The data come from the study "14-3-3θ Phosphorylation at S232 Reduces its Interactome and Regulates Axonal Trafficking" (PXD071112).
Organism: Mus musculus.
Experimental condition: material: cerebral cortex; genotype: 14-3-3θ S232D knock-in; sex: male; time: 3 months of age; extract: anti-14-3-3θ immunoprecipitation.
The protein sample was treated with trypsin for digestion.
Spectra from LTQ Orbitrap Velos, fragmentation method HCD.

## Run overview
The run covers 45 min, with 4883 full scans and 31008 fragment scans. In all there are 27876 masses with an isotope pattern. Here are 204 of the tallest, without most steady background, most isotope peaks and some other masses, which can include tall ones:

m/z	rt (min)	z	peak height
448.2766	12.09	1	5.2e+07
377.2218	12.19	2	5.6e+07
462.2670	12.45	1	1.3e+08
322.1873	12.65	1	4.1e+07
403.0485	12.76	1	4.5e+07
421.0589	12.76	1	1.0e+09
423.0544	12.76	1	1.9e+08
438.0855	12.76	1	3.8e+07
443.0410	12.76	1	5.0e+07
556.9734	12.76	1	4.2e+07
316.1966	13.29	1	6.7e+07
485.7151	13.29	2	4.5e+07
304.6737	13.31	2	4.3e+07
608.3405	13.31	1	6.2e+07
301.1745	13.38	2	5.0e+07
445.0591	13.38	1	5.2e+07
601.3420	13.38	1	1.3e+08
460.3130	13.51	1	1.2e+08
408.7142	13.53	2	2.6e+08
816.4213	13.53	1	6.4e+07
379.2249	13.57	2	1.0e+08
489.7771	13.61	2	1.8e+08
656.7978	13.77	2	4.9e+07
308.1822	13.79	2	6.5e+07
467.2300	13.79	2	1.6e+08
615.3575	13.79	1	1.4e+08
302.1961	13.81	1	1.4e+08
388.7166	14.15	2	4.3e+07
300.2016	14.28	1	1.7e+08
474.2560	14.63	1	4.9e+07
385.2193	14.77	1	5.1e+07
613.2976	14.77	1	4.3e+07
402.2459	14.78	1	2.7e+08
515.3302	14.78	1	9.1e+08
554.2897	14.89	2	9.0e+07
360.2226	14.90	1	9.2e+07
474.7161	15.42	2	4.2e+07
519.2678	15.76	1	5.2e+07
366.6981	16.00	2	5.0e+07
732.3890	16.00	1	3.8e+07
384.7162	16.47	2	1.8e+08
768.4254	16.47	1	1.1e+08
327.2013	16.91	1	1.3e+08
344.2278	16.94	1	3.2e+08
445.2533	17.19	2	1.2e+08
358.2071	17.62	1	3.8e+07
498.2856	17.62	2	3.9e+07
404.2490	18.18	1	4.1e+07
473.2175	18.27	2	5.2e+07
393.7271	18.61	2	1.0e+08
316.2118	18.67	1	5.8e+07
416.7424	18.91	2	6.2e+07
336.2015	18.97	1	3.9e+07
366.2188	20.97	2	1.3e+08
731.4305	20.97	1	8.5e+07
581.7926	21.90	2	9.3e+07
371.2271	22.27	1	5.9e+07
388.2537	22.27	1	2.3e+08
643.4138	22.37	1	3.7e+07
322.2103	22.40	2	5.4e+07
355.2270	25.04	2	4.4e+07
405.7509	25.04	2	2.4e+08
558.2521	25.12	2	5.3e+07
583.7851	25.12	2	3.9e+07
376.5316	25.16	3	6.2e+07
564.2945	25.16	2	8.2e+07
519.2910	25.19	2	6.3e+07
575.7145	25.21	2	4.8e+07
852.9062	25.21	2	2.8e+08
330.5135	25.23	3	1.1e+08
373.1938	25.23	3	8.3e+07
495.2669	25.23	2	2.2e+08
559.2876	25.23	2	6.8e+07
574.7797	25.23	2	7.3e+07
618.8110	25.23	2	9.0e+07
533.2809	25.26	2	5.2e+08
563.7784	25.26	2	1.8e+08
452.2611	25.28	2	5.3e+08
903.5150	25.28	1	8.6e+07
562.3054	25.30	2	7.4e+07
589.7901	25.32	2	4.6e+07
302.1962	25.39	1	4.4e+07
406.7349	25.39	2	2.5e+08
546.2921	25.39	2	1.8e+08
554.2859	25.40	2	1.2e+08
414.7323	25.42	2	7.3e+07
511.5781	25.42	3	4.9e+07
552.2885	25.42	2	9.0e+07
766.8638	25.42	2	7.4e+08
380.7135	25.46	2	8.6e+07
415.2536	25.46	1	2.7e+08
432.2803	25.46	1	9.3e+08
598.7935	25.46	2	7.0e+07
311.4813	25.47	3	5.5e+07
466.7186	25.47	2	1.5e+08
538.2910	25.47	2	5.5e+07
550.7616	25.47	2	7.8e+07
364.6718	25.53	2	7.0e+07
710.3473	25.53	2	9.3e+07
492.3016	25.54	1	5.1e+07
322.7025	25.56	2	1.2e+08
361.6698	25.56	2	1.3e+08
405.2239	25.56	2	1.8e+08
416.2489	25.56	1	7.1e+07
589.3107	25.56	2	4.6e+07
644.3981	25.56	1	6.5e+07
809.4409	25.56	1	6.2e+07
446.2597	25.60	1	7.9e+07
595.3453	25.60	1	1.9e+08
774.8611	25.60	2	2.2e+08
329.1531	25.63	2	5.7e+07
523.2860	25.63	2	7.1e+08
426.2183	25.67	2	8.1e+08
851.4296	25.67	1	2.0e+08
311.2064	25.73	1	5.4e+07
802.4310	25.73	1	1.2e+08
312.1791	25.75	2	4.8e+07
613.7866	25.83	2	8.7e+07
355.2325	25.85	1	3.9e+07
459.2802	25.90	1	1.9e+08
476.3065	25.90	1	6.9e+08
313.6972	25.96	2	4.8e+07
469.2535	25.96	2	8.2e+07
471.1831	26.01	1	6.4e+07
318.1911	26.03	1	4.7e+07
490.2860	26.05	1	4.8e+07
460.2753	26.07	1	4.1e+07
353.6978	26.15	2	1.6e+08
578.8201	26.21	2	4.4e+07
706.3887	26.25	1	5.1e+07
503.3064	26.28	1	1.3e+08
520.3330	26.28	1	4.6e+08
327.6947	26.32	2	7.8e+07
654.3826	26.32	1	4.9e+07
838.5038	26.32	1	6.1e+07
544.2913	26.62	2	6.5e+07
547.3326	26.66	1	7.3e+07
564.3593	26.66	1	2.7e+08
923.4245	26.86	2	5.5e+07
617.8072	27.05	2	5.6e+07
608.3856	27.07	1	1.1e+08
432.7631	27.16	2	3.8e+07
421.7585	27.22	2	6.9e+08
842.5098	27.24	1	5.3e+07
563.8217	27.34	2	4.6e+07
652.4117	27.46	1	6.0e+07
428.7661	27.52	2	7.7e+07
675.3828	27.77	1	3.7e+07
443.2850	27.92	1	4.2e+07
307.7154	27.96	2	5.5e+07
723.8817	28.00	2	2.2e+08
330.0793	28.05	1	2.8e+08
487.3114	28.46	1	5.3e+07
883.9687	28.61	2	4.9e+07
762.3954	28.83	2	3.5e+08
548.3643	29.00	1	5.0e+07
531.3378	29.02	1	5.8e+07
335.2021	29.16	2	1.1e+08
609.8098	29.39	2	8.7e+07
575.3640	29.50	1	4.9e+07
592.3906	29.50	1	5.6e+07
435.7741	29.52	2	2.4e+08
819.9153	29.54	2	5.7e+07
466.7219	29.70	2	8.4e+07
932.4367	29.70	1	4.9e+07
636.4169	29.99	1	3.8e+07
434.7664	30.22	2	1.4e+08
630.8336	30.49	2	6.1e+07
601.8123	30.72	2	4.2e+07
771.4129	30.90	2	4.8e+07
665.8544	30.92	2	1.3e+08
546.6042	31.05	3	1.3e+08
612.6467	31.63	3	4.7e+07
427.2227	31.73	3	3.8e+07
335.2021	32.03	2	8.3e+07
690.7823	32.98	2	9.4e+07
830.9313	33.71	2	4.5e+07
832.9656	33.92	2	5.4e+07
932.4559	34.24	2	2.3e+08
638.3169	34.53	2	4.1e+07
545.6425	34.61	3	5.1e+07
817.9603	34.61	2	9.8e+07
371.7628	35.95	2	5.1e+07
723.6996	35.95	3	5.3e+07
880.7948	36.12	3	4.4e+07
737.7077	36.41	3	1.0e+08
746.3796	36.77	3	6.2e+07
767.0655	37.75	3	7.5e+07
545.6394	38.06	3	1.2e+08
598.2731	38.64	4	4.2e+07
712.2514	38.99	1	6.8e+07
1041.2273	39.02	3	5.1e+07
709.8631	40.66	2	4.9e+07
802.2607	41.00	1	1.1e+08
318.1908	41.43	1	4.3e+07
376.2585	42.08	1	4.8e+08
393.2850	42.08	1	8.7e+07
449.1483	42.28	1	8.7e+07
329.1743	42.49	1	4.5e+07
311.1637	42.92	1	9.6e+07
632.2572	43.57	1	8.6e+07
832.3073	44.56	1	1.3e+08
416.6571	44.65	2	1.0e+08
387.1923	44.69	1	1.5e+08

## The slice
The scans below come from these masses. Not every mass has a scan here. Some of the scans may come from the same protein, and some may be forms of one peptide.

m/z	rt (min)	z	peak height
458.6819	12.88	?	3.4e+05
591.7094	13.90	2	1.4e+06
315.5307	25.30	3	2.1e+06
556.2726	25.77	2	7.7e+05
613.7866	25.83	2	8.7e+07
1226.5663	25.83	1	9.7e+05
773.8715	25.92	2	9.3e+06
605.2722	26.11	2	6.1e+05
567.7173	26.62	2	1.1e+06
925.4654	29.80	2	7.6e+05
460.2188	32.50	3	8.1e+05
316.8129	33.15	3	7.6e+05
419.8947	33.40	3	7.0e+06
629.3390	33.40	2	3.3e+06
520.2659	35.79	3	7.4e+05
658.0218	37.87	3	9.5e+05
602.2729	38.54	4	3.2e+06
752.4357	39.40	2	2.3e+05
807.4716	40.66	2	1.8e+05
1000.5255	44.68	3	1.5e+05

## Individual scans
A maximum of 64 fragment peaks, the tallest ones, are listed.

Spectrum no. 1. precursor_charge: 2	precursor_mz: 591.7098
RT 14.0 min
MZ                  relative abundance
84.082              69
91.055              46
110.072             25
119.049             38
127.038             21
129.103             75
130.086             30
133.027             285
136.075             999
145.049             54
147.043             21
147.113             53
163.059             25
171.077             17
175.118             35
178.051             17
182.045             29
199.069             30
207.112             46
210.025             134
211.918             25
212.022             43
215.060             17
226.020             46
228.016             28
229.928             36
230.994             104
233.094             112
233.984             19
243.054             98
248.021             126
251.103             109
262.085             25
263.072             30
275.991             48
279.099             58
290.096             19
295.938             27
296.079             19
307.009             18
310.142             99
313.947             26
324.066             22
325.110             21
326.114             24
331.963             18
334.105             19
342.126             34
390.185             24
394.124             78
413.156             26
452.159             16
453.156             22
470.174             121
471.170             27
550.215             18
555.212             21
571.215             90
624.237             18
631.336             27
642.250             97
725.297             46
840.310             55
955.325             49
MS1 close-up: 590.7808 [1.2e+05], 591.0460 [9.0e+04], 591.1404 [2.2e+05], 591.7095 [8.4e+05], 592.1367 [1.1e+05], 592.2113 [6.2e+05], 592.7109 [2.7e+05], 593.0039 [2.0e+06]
Fragment assignments: 147.113 [y1 +K]; 310.142 [y2 +M[+31.9898]]; 470.174 [y3 +C[+57.0215]]; 571.215 [y4 +T]; 642.250 [y5 +A]; 279.099 [b2 +YD]; 394.124 [b3 +D]; 129.103 [y1-H2O]; 130.086 [y1-NH3]; 452.159 [y3-H2O]; 624.237 [y5-H2O]; 725.297 [y6-CH4SO]; 251.103 [a2]; 262.085 [TC[+57.0215] internal]; 324.066 [C[+57.0215]M[+31.9898] internal]; 334.105 [DM[+15.9949]A internal]; 84.082 [immonium K-NH3]; 136.075 [immonium Y]
Possible peptides: {"YDDM[+15.9949]ATC[+57.0215]M[+31.9898]K": "90%"}
Source protein: 14-3-3 protein theta (Ywhaq, P68254)

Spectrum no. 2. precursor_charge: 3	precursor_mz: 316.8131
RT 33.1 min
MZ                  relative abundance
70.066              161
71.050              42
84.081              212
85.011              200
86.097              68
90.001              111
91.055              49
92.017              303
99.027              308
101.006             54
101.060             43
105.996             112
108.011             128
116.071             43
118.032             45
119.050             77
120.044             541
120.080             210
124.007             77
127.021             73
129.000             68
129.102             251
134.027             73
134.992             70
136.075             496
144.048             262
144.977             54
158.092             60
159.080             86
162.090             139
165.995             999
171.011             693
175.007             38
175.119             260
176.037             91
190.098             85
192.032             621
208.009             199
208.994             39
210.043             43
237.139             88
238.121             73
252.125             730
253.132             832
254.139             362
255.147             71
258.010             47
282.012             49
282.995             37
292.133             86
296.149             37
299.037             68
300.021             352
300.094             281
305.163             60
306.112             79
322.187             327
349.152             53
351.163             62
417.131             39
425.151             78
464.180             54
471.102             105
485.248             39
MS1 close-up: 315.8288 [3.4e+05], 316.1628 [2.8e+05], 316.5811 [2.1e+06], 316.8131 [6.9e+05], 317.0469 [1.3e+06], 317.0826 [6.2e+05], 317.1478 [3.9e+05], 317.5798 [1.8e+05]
Fragment assignments: 175.119 [y1 +R]; 322.187 [y2 +F]; 485.248 [y3 +Y]; 292.133 [b2 +M[+31.9898]K]; 349.152 [b3 +G]; 464.180 [b4 +D]; 158.092 [y1-NH3]; 305.163 [y2-NH3]; 84.081 [immonium K-NH3]; 120.080 [immonium F]; 136.075 [immonium Y]
Possible peptides: {"M[+31.9898]KGDYFR": "40%"}
Source protein: 14-3-3 protein theta (Ywhaq, P68254) (or a close relative), if the peptide is right

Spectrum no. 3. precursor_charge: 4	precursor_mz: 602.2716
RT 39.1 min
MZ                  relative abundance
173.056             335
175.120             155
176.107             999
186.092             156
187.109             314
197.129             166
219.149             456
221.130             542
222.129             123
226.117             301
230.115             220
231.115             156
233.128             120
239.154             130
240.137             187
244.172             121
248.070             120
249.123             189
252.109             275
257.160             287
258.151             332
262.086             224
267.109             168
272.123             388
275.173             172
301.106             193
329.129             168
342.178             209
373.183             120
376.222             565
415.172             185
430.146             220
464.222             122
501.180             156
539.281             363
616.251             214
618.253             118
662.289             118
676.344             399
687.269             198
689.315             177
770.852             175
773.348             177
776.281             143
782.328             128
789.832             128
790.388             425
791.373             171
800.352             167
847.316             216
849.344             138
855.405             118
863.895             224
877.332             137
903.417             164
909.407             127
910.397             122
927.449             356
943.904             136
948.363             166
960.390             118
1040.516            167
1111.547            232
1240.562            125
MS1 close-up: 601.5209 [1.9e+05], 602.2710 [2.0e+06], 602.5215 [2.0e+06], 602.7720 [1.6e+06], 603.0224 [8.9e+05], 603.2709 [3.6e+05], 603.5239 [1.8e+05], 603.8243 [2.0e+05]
Fragment assignments: 275.173 [y2 +QK]; 376.222 [y3 +T]; 539.281 [y4 +Y]; 676.344 [y5 +H]; 226.117 [y5³⁺]; 790.388 [y6 +N]; 927.449 [y7 +H]; 464.222 [y7²⁺]; 1040.516 [y8 +L]; 1111.547 [y9 +A]; 770.852 [y12²⁺ +M[+15.9949]H[+15.9949]E]; 863.895 [y14²⁺ +SV]; 943.904 [y15²⁺ +C[+57.0215]]; 173.056 [b2 +GD]; 272.123 [b3 +V]; 257.160 [y2-H2O]; 773.348 [y6-NH3]; 855.405 [y14-NH3²⁺]; 415.172 [NHY internal]
Possible peptides: {"GDVFTC[+57.0215]SVM[+15.9949]H[+15.9949]EALHNHYTQK": "70%"}

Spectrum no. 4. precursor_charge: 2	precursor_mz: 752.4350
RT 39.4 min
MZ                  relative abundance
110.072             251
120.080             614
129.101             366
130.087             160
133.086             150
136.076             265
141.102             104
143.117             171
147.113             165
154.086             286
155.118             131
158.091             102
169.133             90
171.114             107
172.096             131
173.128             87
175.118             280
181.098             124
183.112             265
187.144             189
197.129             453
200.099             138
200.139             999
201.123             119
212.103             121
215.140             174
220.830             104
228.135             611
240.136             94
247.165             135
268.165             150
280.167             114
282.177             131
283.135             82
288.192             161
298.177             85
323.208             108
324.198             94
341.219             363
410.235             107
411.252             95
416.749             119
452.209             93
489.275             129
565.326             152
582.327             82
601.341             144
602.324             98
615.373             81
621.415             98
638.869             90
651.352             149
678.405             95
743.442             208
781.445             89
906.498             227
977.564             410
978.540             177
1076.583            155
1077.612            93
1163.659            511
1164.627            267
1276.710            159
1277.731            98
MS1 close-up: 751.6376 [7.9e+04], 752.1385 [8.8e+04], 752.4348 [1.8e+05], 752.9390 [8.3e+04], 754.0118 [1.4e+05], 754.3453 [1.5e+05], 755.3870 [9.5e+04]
Fragment assignments: 175.118 [y1 +R]; 743.442 [y7]; 906.498 [y8 +Y]; 977.564 [y9 +A]; 489.275 [y9²⁺]; 1163.659 [y11 +SV]; 582.327 [y11²⁺]; 1276.710 [y12 +L]; 638.869 [y12²⁺]; 228.135 [b2 +NL]; 341.219 [b3 +L]; 601.341 [b11²⁺]; 158.091 [y1-NH3]; 323.208 [b3-H2O]; 410.235 [b4-H2O]; 200.139 [a2]; 136.076 [immonium Y]
Possible peptides: {"NLLSVAYKNVVGAR": "50%", "NLLSVAYK[+14.0157]NVVGGR": "30%"}
Source protein: 14-3-3 protein zeta/delta (Ywhaz, P63101) (or a close relative), if the peptide is right

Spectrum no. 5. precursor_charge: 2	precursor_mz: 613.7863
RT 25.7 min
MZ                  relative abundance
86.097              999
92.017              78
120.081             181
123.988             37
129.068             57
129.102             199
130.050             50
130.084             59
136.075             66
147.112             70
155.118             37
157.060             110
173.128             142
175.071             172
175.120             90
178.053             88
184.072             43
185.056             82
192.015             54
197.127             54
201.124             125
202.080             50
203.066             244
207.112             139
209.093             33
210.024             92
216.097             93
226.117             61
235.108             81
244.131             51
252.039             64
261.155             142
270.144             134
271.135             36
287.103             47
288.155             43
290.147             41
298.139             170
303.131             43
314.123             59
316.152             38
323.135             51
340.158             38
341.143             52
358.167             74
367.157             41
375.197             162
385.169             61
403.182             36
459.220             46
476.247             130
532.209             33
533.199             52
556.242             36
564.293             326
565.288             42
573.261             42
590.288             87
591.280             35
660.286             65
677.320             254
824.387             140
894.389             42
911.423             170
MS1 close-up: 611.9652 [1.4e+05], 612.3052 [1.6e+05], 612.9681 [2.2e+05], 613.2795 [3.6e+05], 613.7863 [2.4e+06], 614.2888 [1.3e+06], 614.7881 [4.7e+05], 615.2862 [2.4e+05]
Fragment assignments: 147.112 [y1 +K]; 261.155 [y2 +N]; 375.197 [y3 +N]; 476.247 [y4 +T]; 590.288 [y5 +N]; 677.320 [y6 +S]; 824.387 [y7 +F]; 911.423 [y8 +S]; 203.066 [b2 +DS]; 316.152 [b3 +L]; 403.182 [b4 +S]; 129.102 [y1-H2O]; 130.084 [y1-NH3]; 244.131 [y2-NH3]; 358.167 [y3-NH3]; 459.220 [y4-NH3]; 573.261 [y5-NH3]; 660.286 [y6-NH3]; 894.389 [y8-NH3]; 185.056 [b2-H2O]; 298.139 [b3-H2O]; 385.169 [b4-H2O]; 175.071 [a2]; 288.155 [a3]; 173.128 [SL-CO internal]; 184.072 [SN-H2O internal]; 201.124 [SL internal]; 202.080 [SN internal]; 207.112 [SF-CO internal]; 216.097 [NT internal]; 235.108 [SF internal]; 303.131 [SNT internal]; 86.097 [immonium L/I]; 120.081 [immonium F]
Possible peptides: {"DSLSFSNTNNK": "99%"}
Source protein: Complement C1q subcomponent subunit A (C1qa, P98086)

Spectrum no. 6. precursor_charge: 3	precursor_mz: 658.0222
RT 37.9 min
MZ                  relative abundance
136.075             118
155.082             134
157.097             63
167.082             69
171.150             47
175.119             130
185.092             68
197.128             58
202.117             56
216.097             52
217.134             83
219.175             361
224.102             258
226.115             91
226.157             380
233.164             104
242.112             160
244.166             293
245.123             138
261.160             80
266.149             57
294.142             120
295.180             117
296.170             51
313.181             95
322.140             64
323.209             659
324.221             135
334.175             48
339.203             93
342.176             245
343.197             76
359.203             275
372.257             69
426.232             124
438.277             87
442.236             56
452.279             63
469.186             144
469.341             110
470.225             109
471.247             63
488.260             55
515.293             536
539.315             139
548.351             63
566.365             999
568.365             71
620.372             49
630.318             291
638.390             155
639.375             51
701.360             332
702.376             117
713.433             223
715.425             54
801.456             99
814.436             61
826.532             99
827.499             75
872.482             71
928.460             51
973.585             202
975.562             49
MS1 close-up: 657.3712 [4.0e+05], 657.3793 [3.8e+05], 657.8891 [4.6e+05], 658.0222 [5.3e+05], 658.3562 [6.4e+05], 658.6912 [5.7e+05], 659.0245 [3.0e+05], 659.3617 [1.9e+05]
Fragment assignments: 175.119 [y1 +R]; 359.203 [y3 +PS]; 515.293 [y5 +GV]; 630.318 [y6 +D]; 701.360 [y7 +A]; 814.436 [y8 +L]; 185.092 [b2 +SP]; 426.232 [b4 +QL]; 539.315 [b5 +L]; 638.390 [b6 +V]; 801.456 [b7 +Y]; 872.482 [b8 +A]; 245.123 [y2-NH3]; 342.176 [y3-NH3]; 167.082 [b2-H2O]; 620.372 [b6-H2O]; 157.097 [a2]; 334.175 [VYA internal]; 339.203 [PQL internal]; 136.075 [immonium Y]
Possible peptides: {"SPQLLVYAATNLADGVPSR": "99%"}
Source protein: a variant or close relative of Anti-colorectal carcinoma light chain (Q7TS98)

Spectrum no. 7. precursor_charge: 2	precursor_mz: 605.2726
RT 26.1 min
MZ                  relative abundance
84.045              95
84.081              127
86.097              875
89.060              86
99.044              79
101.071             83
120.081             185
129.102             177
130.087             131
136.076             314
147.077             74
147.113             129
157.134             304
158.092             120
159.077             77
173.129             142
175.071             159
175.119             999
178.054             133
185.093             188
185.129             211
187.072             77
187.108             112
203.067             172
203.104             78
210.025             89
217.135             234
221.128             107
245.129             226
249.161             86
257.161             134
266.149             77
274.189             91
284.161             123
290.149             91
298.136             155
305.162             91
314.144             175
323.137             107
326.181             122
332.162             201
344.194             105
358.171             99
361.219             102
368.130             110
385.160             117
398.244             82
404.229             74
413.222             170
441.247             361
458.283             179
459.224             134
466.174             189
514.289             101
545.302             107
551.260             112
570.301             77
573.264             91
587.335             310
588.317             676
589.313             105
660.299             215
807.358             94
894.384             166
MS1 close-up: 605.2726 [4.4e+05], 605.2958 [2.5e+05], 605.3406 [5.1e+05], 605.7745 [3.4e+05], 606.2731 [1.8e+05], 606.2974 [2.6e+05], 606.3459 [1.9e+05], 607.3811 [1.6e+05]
Fragment assignments: 147.113 [y1 +K]; 358.171 [y3 +NN[-17.0265]]; 459.224 [y4 +T]; 573.264 [y5 +N]; 660.299 [y6 +S]; 807.358 [y7 +F]; 894.384 [y8 +S]; 203.067 [b2 +DS]; 129.102 [y1-H2O]; 130.087 [y1-NH3]; 298.136 [b3-H2O]; 175.071 [a2]; 84.081 [immonium K-NH3]; 86.097 [immonium L/I]; 120.081 [immonium F]
Possible peptides: {"DSLSFSNTNN[-17.0265]K": "35%", "DSLSFSNTN[-17.0265]NK": "35%"}
Source protein: Complement C1q subcomponent subunit A (C1qa, P98086), if the peptide is right

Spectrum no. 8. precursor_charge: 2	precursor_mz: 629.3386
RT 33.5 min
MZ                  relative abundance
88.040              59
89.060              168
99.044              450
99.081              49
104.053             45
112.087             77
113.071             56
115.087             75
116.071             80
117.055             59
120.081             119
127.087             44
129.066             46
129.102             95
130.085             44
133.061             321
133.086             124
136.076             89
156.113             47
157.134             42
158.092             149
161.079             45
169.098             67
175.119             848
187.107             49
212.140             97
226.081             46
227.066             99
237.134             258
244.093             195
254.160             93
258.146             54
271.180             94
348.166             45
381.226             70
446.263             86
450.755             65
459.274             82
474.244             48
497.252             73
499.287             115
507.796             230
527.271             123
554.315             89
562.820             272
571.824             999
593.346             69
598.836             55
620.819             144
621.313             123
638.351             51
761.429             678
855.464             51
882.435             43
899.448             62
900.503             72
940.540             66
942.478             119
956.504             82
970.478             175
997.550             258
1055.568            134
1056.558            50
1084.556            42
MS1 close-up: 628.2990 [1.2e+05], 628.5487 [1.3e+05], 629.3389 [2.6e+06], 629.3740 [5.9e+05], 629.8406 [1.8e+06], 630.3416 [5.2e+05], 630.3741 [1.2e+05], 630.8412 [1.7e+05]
Fragment assignments: 175.119 [y1 +R]; 593.346 [y5]; 761.429 [y7 +PA]; 381.226 [y7²⁺]; 459.274 [y8²⁺ +R]; 507.796 [y9²⁺ +P]; 571.824 [y10²⁺ +Q]; 244.093 [b2 +DQ]; 497.252 [b4 +PR]; 899.448 [b8]; 970.478 [b9 +A]; 158.092 [y1-NH3]; 271.180 [y2-NH3]; 900.503 [y8-NH3]; 450.755 [y8-NH3²⁺]; 997.550 [y9-NH3]; 499.287 [y9-NH3²⁺]; 562.820 [y10-H2O²⁺]; 226.081 [b2-H2O]; 227.066 [b2-NH3]; 88.040 [a1]; 942.478 [a9]; 620.819 [precursor-NH3²⁺]; 169.098 [PA internal]; 254.160 [PR internal]; 112.087 [immonium R-NH3]; 120.081 [immonium F]
Possible peptides: {"DQPRPAFSAIR": "99%"}
Source protein: Complement C1q subcomponent subunit A (C1qa, P98086)

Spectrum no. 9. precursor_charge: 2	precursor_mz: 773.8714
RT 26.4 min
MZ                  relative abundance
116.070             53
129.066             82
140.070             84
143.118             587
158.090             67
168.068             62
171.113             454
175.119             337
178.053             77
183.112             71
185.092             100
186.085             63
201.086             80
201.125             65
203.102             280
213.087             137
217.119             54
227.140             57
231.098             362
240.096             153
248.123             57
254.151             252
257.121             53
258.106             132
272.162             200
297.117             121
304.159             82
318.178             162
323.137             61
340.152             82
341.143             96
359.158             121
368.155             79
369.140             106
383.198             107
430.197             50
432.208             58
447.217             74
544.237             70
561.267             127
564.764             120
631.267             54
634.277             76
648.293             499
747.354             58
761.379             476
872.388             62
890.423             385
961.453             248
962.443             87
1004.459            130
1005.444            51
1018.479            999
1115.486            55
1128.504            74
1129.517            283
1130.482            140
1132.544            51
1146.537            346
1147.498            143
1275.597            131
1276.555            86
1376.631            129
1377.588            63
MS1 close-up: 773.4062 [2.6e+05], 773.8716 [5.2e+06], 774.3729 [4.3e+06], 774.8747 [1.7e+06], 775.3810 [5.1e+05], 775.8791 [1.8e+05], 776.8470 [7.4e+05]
Fragment assignments: 175.119 [y1 +R]; 318.178 [y2 +E[+14.0157]]; 447.217 [y3 +E]; 561.267 [y4 +N]; 648.293 [y5 +S]; 761.379 [y6 +L]; 890.423 [y7 +E]; 961.453 [y8 +A]; 1018.479 [y9 +G]; 1146.537 [y10 +Q]; 1275.597 [y11 +E]; 1376.631 [y12 +T]; 171.113 [b2 +AV]; 272.162 [b3 +T]; 158.090 [y1-NH3]; 430.197 [y3-NH3]; 544.237 [y4-NH3]; 631.267 [y5-NH3]; 1129.517 [y10-NH3]; 564.764 [y10-H2O²⁺]; 254.151 [b3-H2O]; 383.198 [b4-H2O]; 143.118 [a2]; 129.066 [GA internal]; 183.112 [VT-H2O internal]; 186.085 [QG internal]; 201.086 [AE internal]; 201.125 [VT internal]; 203.102 [TE-CO internal]; 213.087 [TE-H2O internal]; 231.098 [TE internal]; 240.096 [EQ-H2O internal]; 258.106 [EQ internal]; 341.143 [TEQ-H2O internal]; 359.158 [TEQ internal]
Possible peptides: {"AVTEQGAELSNEE[+14.0157]R": "60%", "AVTEQGAELSNE[+14.0157]ER": "30%"}
Source protein: 14-3-3 protein theta (Ywhaq, P68254)

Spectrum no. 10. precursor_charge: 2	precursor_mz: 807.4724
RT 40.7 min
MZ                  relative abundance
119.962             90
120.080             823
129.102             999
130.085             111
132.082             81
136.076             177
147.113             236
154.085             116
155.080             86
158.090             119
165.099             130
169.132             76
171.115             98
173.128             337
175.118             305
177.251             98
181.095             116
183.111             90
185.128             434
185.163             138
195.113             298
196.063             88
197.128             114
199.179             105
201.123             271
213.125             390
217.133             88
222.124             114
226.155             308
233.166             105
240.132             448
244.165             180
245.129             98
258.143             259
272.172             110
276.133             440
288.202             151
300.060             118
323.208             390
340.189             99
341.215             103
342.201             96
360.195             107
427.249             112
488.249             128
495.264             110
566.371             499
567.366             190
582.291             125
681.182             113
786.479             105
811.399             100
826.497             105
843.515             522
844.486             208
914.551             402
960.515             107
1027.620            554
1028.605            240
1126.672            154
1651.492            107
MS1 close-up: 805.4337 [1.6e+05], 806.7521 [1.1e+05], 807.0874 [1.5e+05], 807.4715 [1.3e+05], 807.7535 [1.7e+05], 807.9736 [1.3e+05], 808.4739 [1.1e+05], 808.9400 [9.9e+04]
Fragment assignments: 175.118 [y1 +R]; 288.202 [y2 +L]; 786.479 [y7]; 843.515 [y8 +G]; 914.551 [y9 +A]; 1027.620 [y10 +L]; 1126.672 [y11 +V]; 213.125 [b2 +[+42.0106]-GL]; 360.195 [b3 +F]; 488.249 [b4 +Q]; 158.090 [y1-NH3]; 195.113 [b2-H2O]; 185.128 [a2]; 240.132 [GTV-H2O internal]; 258.143 [GTV internal]; 341.215 [QVL internal]; 120.080 [immonium F]
Possible peptides: {"[+42.0106]-GLFQVLAGGTVLQLR": "80%"}
Source protein: Complement C1q subcomponent subunit A (C1qa, P98086), if the peptide is right

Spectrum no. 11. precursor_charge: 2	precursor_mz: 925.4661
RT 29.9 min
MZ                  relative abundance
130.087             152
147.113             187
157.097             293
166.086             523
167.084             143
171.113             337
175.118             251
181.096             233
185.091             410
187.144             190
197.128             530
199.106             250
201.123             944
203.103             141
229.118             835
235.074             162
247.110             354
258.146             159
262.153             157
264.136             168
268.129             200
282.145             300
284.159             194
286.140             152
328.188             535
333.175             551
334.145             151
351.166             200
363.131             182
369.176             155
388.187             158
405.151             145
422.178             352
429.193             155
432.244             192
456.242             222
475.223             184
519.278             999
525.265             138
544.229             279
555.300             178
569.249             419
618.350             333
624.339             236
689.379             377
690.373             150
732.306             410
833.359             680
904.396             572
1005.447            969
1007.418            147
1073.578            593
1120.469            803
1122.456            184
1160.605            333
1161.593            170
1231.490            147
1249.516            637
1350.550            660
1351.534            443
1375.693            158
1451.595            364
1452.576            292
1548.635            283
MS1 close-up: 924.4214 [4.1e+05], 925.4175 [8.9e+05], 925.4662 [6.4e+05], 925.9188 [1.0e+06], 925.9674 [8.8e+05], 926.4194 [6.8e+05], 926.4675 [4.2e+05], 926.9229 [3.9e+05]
Fragment assignments: 147.113 [y1 +K]; 333.175 [y3 +GE]; 432.244 [y4 +V]; 519.278 [y5 +S]; 618.350 [y6 +V]; 689.379 [y7 +A]; 1073.578 [y11]; 1160.605 [y12 +S]; 1375.693 [y14 +SQ]; 229.118 [b2 +DI]; 328.188 [b3 +V]; 475.223 [b4 +M[+15.9949]]; 130.087 [y1-NH3]; 258.146 [y2-H2O]; 201.123 [a2]; 268.129 [VGE-H2O internal]; 286.140 [VGE internal]; 363.131 [M[+15.9949]SQ internal]; 456.242 [PSSLA internal]
Possible peptides: {"DIVM[+15.9949]SQSPSSLAVSVGEK": "99%"}
Source protein: a variant or close relative of Anti-colorectal carcinoma light chain (Q7TS98)

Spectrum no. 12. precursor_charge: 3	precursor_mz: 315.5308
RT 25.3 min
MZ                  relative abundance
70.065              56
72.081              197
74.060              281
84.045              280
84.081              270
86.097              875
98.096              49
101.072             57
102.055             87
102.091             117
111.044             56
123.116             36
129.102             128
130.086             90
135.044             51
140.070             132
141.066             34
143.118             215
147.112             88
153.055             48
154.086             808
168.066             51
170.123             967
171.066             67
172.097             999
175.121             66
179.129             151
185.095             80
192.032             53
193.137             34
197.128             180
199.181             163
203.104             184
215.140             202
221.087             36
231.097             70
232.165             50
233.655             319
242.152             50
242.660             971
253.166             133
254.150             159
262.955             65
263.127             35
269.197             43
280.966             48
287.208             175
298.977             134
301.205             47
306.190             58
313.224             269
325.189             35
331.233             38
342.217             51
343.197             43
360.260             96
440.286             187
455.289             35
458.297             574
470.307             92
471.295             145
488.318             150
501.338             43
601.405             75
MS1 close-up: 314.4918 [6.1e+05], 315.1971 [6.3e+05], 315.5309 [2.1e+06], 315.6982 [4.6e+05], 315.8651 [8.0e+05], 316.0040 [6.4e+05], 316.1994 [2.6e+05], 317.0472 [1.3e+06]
Fragment assignments: 147.112 [y1 +K]; 74.060 [y1²⁺]; 360.260 [y3 +K[+14.0157]A]; 488.318 [y4 +Q]; 601.405 [y5 +I]; 301.205 [y5²⁺]; 231.097 [b2 +TE]; 129.102 [y1-H2O]; 130.086 [y1-NH3]; 470.307 [y4-H2O]; 471.295 [y4-NH3]; 203.104 [a2]; 84.045 [immonium E-H2O]; 84.081 [immonium K-NH3]; 86.097 [immonium L/I]; 101.072 [immonium Q]; 102.055 [immonium E]
Possible peptides: {"TELIQK[+14.0157]AK": "35%"}
Source protein: 14-3-3 protein theta (Ywhaq, P68254), if the peptide is right

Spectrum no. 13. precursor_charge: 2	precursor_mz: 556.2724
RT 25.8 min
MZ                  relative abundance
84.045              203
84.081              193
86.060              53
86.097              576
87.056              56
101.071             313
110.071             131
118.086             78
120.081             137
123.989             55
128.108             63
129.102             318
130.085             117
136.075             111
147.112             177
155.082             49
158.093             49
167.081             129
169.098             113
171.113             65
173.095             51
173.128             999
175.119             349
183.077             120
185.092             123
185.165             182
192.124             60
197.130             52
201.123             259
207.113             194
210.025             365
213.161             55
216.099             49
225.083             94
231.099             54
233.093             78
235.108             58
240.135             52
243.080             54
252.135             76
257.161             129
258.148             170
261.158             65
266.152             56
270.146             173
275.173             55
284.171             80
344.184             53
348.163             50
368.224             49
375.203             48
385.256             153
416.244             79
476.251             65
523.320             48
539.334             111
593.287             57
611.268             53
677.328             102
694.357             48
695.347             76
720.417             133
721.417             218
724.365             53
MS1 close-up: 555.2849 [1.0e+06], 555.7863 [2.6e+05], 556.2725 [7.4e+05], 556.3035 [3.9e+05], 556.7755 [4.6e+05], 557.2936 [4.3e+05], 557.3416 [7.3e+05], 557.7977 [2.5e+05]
Relative to scan 5, this peptide measures about 115.03 Da lighter. Recurring here: that scan's y1, y2, y3, y4 and y6. Moved by the same mass: that scan's b3 to 201.123 (b2 here).
Fragment assignments: 147.112 [y1 +K]; 261.158 [y2 +N]; 375.203 [y3 +N]; 476.251 [y4 +T]; 677.328 [y6 +SN]; 201.123 [b2 +SL]; 129.102 [y1-H2O]; 130.085 [y1-NH3]; 270.146 [b3-H2O]; 173.128 [a2]; 84.081 [immonium K-NH3]; 86.097 [immonium L/I]; 87.056 [immonium N]; 120.081 [immonium F]
Possible peptides: {"SLSFSNTNNK": "85%"}
Source protein: Complement C1q subcomponent subunit A (C1qa, P98086)

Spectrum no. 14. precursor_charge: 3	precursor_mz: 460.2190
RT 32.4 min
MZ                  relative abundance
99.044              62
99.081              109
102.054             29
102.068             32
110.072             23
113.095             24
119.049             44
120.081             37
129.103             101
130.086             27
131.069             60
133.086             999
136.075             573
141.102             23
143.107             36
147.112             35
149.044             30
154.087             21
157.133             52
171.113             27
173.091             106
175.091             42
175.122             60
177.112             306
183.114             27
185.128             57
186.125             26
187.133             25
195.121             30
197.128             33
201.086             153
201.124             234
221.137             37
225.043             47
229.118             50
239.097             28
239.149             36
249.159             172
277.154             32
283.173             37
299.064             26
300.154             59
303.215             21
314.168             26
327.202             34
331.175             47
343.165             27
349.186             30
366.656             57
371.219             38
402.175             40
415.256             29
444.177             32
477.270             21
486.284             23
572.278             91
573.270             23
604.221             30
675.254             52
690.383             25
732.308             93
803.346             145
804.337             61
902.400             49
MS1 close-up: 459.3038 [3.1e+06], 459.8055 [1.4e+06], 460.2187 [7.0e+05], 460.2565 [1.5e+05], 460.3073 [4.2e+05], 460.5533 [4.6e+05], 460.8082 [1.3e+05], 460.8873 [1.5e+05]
Fragment assignments: 147.112 [y1 +K]; 303.215 [y2 +R]; 572.278 [y5 +GDD[-18.0106]]; 732.308 [y6 +C[+57.0215]]; 366.656 [y6²⁺]; 803.346 [y7 +A]; 402.175 [y7²⁺]; 277.154 [b2 +YL]; 129.103 [y1-H2O]; 130.086 [y1-NH3]; 249.159 [a2]; 300.154 [AEV internal]; 314.168 [LAE internal]; 102.054 [immonium E]; 136.075 [immonium Y]
Possible peptides: {"YLAEVAC[+57.0215]GDD[-18.0106]RK": "35%", "YLAEVAC[+57.0215]GD[-18.0106]DRK": "35%"}
Source protein: 14-3-3 protein theta (Ywhaq, P68254), if the peptide is right

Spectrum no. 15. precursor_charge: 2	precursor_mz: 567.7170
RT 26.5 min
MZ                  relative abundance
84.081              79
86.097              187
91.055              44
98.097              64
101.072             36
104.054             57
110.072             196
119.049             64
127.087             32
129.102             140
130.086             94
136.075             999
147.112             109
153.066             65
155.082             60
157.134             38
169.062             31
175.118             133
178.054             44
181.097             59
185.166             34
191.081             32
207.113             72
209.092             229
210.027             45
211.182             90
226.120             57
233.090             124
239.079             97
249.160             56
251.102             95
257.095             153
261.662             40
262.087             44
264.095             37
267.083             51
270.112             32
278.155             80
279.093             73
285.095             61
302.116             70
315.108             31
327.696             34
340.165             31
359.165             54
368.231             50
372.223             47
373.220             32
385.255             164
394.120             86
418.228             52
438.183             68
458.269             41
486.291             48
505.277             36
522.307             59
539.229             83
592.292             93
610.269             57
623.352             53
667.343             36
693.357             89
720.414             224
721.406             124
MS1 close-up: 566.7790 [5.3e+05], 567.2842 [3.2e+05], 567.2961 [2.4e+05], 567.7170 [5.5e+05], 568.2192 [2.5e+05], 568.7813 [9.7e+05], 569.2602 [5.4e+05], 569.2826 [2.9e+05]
Relative to scan 1, the neutral mass is about 47.99 Da lighter. Shared peaks include that scan's b2, b3 and y1.
Fragment assignments: 147.112 [y1 +K]; 278.155 [y2 +M]; 438.183 [y3 +C[+57.0215]]; 539.229 [y4 +T]; 610.269 [y5 +A]; 279.093 [b2 +YD]; 394.120 [b3 +D]; 129.102 [y1-H2O]; 130.086 [y1-NH3]; 251.102 [a2]; 84.081 [immonium K-NH3]; 104.054 [immonium M]; 136.075 [immonium Y]
Possible peptides: {"YDDMATC[+57.0215]MK": "99%"}
Source protein: 14-3-3 protein theta (Ywhaq, P68254)

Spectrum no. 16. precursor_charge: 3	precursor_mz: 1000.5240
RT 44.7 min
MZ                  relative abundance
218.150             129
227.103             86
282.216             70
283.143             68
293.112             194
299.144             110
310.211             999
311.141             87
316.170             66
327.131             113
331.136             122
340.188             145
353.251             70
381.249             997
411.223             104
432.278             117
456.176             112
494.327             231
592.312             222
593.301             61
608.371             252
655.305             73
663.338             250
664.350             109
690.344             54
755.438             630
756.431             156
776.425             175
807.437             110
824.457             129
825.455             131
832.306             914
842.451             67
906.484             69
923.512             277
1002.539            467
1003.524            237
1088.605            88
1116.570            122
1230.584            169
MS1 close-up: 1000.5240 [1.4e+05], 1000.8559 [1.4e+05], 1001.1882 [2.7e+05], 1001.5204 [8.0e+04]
Fragment assignments: 218.150 [y2 +AK]; 432.278 [y4 +TL]; 592.312 [y5 +C[+57.0215]]; 663.338 [y6 +A]; 776.425 [y7 +L]; 1002.539 [y9 +PE]; 1116.570 [y10 +N]; 1230.584 [y11 +N]; 310.211 [b3 +[+26.0157]-LGL]; 381.249 [b4 +A]; 494.327 [b5 +L]; 608.371 [b6 +N]; 755.438 [b7 +F]; 1088.605 [b10 +SVF]; 824.457 [b8-H2O]; 825.455 [b8-NH3]; 923.512 [b9-H2O]; 282.216 [a3]; 353.251 [a4]; 227.103 [PE internal]; 293.112 [YE internal]; 327.131 [YY internal]; 411.223 [PELA internal]; 456.176 [YYE internal]
Possible peptides: {"[+26.0157]-LGLALNFSVFYYEILNNPELAC[+57.0215]TLAK": "90%"}
Source protein: 14-3-3 protein theta (Ywhaq, P68254)

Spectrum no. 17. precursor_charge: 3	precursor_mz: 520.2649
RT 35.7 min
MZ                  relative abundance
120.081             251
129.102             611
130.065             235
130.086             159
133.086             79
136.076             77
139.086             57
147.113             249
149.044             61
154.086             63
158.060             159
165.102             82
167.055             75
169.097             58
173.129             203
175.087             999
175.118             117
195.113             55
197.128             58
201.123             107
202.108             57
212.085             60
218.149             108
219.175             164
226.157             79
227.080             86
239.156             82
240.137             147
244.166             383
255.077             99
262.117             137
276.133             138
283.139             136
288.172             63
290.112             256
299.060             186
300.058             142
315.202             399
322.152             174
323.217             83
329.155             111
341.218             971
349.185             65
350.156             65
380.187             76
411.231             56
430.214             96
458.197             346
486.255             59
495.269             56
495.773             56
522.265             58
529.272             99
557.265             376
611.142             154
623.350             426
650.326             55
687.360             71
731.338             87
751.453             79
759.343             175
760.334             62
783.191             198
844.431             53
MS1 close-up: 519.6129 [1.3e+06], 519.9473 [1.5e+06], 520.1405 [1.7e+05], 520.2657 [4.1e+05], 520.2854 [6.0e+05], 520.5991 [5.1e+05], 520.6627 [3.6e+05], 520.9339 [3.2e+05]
Fragment assignments: 147.113 [y1 +K]; 218.149 [y2 +A]; 315.202 [y3 +P]; 687.360 [y6 +EKD]; 329.155 [b3 +RGD]; 458.197 [b4 +E]; 557.265 [b5 +V]; 759.343 [b6 +W[+15.9949]]; 129.102 [y1-H2O]; 130.086 [y1-NH3]; 201.123 [y2-NH3]; 529.272 [a5]
Possible peptides: {"RGDEVW[+15.9949]IEKDPAK": "90%"}
Source protein: Complement C1q subcomponent subunit A (C1qa, P98086)

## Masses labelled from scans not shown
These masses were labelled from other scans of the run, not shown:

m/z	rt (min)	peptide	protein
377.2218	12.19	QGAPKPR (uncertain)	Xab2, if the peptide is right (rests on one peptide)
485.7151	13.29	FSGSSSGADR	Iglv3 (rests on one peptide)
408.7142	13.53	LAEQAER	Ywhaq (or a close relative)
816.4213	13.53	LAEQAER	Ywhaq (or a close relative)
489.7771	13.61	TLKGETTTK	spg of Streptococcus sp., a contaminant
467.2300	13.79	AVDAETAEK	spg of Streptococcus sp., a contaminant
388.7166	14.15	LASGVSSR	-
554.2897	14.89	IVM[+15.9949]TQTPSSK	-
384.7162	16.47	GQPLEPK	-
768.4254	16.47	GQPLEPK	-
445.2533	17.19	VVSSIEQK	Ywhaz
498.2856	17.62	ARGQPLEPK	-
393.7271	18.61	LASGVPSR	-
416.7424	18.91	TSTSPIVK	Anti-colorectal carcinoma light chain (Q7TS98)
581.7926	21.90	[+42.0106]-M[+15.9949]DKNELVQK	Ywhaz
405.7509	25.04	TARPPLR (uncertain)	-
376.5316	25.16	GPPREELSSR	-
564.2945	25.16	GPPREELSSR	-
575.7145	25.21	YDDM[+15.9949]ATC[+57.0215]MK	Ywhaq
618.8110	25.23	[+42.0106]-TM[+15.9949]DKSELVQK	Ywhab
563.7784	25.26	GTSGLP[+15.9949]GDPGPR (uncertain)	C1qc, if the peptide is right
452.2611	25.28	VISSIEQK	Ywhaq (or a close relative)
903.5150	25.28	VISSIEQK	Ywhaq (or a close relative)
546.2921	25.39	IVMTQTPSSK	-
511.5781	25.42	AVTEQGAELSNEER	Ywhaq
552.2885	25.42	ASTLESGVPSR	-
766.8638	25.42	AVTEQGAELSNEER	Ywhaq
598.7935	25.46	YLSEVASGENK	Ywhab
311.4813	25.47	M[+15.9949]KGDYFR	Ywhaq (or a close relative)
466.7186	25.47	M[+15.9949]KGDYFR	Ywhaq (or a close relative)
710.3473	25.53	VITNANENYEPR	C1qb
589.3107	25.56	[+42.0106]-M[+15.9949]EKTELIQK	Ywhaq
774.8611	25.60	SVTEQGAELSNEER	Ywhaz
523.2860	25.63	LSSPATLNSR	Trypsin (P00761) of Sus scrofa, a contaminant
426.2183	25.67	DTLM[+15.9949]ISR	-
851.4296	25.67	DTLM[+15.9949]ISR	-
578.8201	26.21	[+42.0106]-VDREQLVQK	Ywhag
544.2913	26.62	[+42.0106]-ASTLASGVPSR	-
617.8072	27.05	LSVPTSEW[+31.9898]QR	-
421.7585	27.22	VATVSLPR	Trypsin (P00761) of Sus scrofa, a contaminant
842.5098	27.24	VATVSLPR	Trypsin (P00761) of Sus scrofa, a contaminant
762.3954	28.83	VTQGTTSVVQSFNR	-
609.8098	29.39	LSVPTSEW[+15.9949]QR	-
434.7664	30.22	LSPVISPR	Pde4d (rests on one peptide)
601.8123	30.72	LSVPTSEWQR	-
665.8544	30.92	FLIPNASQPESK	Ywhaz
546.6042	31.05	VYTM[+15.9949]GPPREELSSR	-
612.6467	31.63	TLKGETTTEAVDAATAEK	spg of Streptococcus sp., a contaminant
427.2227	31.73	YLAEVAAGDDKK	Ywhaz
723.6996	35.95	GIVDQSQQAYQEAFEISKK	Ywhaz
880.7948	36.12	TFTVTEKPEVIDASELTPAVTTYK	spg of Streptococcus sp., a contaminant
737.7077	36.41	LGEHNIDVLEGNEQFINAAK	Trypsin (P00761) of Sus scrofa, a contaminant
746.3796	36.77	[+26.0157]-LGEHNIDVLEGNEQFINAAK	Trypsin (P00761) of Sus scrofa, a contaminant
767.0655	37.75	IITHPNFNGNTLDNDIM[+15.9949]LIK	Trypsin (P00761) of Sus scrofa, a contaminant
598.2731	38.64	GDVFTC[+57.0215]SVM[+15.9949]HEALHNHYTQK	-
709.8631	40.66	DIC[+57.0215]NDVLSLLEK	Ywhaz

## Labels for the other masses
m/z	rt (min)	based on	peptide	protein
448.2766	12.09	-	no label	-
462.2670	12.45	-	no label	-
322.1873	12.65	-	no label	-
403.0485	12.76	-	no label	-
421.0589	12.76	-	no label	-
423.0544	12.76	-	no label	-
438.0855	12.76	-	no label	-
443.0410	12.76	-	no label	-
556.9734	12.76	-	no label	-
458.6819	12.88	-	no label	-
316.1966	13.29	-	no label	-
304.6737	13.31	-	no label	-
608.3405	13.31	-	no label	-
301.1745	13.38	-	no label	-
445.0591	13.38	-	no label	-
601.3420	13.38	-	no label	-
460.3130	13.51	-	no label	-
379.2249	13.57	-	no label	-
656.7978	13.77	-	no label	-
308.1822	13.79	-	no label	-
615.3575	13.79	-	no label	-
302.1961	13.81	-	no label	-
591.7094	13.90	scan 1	YDDM[+15.9949]ATC[+57.0215]M[+31.9898]K	Ywhaq
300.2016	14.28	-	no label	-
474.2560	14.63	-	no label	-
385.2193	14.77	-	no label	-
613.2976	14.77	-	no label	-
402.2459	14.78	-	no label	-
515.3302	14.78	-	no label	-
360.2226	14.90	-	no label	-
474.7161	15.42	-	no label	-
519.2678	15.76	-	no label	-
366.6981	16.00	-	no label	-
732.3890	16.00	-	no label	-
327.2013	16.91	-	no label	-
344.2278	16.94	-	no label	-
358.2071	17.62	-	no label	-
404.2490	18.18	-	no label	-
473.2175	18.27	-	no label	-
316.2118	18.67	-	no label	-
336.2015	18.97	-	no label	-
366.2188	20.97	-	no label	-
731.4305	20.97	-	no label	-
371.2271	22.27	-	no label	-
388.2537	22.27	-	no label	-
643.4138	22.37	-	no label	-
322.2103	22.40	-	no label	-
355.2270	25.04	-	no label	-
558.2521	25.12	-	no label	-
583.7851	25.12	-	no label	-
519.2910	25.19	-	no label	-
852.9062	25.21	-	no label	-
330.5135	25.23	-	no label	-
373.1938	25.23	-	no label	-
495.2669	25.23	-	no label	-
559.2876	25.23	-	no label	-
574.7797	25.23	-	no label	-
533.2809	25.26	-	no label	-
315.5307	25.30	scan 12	TELIQK[+14.0157]AK (only a guess)	Ywhaq, if the peptide is right
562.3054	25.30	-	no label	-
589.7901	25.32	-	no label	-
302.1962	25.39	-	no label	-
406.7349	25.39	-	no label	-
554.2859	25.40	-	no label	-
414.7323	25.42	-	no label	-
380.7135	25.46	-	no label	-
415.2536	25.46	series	probably an ethoxylated polymer, one of a series 44.026 Da apart in neutral mass	-
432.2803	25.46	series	probably an ethoxylated polymer, one of a series 44.026 Da apart in neutral mass	-
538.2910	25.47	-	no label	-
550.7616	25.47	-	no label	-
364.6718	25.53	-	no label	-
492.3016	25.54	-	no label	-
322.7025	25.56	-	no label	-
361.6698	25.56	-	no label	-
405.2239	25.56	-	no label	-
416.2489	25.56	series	probably an ethoxylated polymer, one of a series 44.026 Da apart in neutral mass	-
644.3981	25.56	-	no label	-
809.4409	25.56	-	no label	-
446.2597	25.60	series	probably an ethoxylated polymer, one of a series 44.026 Da apart in neutral mass	-
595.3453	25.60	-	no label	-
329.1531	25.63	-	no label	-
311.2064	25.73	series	probably an ethoxylated polymer, one of a series 44.026 Da apart in neutral mass	-
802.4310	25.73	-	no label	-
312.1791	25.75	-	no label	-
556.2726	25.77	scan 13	SLSFSNTNNK	C1qa
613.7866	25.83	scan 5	DSLSFSNTNNK	C1qa
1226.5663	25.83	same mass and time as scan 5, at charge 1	DSLSFSNTNNK	C1qa
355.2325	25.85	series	probably an ethoxylated polymer, one of a series 44.026 Da apart in neutral mass	-
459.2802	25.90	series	probably an ethoxylated polymer, one of a series 44.026 Da apart in neutral mass	-
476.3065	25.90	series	probably an ethoxylated polymer, one of a series 44.026 Da apart in neutral mass	-
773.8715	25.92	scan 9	AVTEQGAELSNEE[+14.0157]R (site uncertain)	Ywhaq
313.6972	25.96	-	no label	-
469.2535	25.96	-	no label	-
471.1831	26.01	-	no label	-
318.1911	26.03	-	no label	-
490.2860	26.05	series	probably an ethoxylated polymer, one of a series 44.026 Da apart in neutral mass	-
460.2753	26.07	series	probably an ethoxylated polymer, one of a series 44.026 Da apart in neutral mass	-
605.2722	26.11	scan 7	DSLSFSNTNN[-17.0265]K (only a guess)	C1qa, if the peptide is right
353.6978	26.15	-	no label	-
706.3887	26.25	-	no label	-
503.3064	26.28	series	probably an ethoxylated polymer, one of a series 44.026 Da apart in neutral mass	-
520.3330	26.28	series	probably an ethoxylated polymer, one of a series 44.026 Da apart in neutral mass	-
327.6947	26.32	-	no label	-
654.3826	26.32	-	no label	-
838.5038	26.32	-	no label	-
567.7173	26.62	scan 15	YDDMATC[+57.0215]MK	Ywhaq
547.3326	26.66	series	probably an ethoxylated polymer, one of a series 44.026 Da apart in neutral mass	-
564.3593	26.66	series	probably an ethoxylated polymer, one of a series 44.026 Da apart in neutral mass	-
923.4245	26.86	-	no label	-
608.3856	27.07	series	probably an ethoxylated polymer, one of a series 44.026 Da apart in neutral mass	-
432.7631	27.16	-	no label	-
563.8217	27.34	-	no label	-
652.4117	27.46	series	probably an ethoxylated polymer, one of a series 44.026 Da apart in neutral mass	-
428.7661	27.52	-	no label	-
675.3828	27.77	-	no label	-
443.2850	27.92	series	probably an ethoxylated polymer, one of a series 44.026 Da apart in neutral mass	-
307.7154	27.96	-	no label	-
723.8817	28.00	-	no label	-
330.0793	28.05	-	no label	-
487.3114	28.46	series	probably an ethoxylated polymer, one of a series 44.026 Da apart in neutral mass	-
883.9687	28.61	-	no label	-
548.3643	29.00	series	probably an ethoxylated polymer, one of a series 44.026 Da apart in neutral mass	-
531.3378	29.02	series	probably an ethoxylated polymer, one of a series 44.026 Da apart in neutral mass	-
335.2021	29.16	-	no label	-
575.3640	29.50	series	probably an ethoxylated polymer, one of a series 44.026 Da apart in neutral mass	-
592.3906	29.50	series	probably an ethoxylated polymer, one of a series 44.026 Da apart in neutral mass	-
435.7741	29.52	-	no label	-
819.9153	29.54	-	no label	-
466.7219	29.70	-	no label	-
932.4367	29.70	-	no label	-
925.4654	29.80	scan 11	DIVM[+15.9949]SQSPSSLAVSVGEK	a variant or close relative of Anti-colorectal carcinoma light chain (Q7TS98)
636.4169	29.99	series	probably an ethoxylated polymer, one of a series 44.026 Da apart in neutral mass	-
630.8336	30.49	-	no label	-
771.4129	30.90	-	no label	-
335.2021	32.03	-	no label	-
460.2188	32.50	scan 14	YLAEVAC[+57.0215]GDD[-18.0106]RK (only a guess)	Ywhaq, if the peptide is right
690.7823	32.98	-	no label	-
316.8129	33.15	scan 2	M[+31.9898]KGDYFR (only a guess)	Ywhaq (or a close relative), if the peptide is right
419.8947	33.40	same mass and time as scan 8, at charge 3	DQPRPAFSAIR	C1qa
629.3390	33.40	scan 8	DQPRPAFSAIR	C1qa
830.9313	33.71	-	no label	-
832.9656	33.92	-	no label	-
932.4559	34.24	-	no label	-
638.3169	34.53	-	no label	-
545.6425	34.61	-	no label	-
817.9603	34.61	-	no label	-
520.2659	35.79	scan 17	RGDEVW[+15.9949]IEKDPAK	C1qa
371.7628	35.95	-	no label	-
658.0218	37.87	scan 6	SPQLLVYAATNLADGVPSR	a variant or close relative of Anti-colorectal carcinoma light chain (Q7TS98)
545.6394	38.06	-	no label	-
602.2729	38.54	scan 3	GDVFTC[+57.0215]SVM[+15.9949]H[+15.9949]EALHNHYTQK (uncertain)	-
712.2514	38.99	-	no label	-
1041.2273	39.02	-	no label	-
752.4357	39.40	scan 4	NLLSVAYKNVVGAR (uncertain)	Ywhaz (or a close relative), if the peptide is right
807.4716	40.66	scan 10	[+42.0106]-GLFQVLAGGTVLQLR (uncertain)	C1qa, if the peptide is right
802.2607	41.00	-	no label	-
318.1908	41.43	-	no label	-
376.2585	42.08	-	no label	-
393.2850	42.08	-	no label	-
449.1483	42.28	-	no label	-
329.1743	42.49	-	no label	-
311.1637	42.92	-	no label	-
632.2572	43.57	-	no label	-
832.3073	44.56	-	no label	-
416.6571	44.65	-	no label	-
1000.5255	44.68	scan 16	[+26.0157]-LGLALNFSVFYYEILNNPELAC[+57.0215]TLAK	Ywhaq
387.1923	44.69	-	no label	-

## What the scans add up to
- Scans 1, 9, 15 and 16: 3 peptides of 14-3-3 protein theta (Ywhaq, P68254). These scans cover residues 19-41 and 168-193 of its 245 residues. Scans 2, 12 and 14 may belong here too.
- Scans 5, 8, 13 and 17: 4 peptides of Complement C1q subcomponent subunit A (C1qa, P98086). These scans cover residues 111-121, 185-195 and 211-223 of its 245 residues. Scans 7 and 10 may belong here too.
- Scans 6 and 11: 2 peptides of Anti-colorectal carcinoma light chain (Q7TS98) or of its close relatives.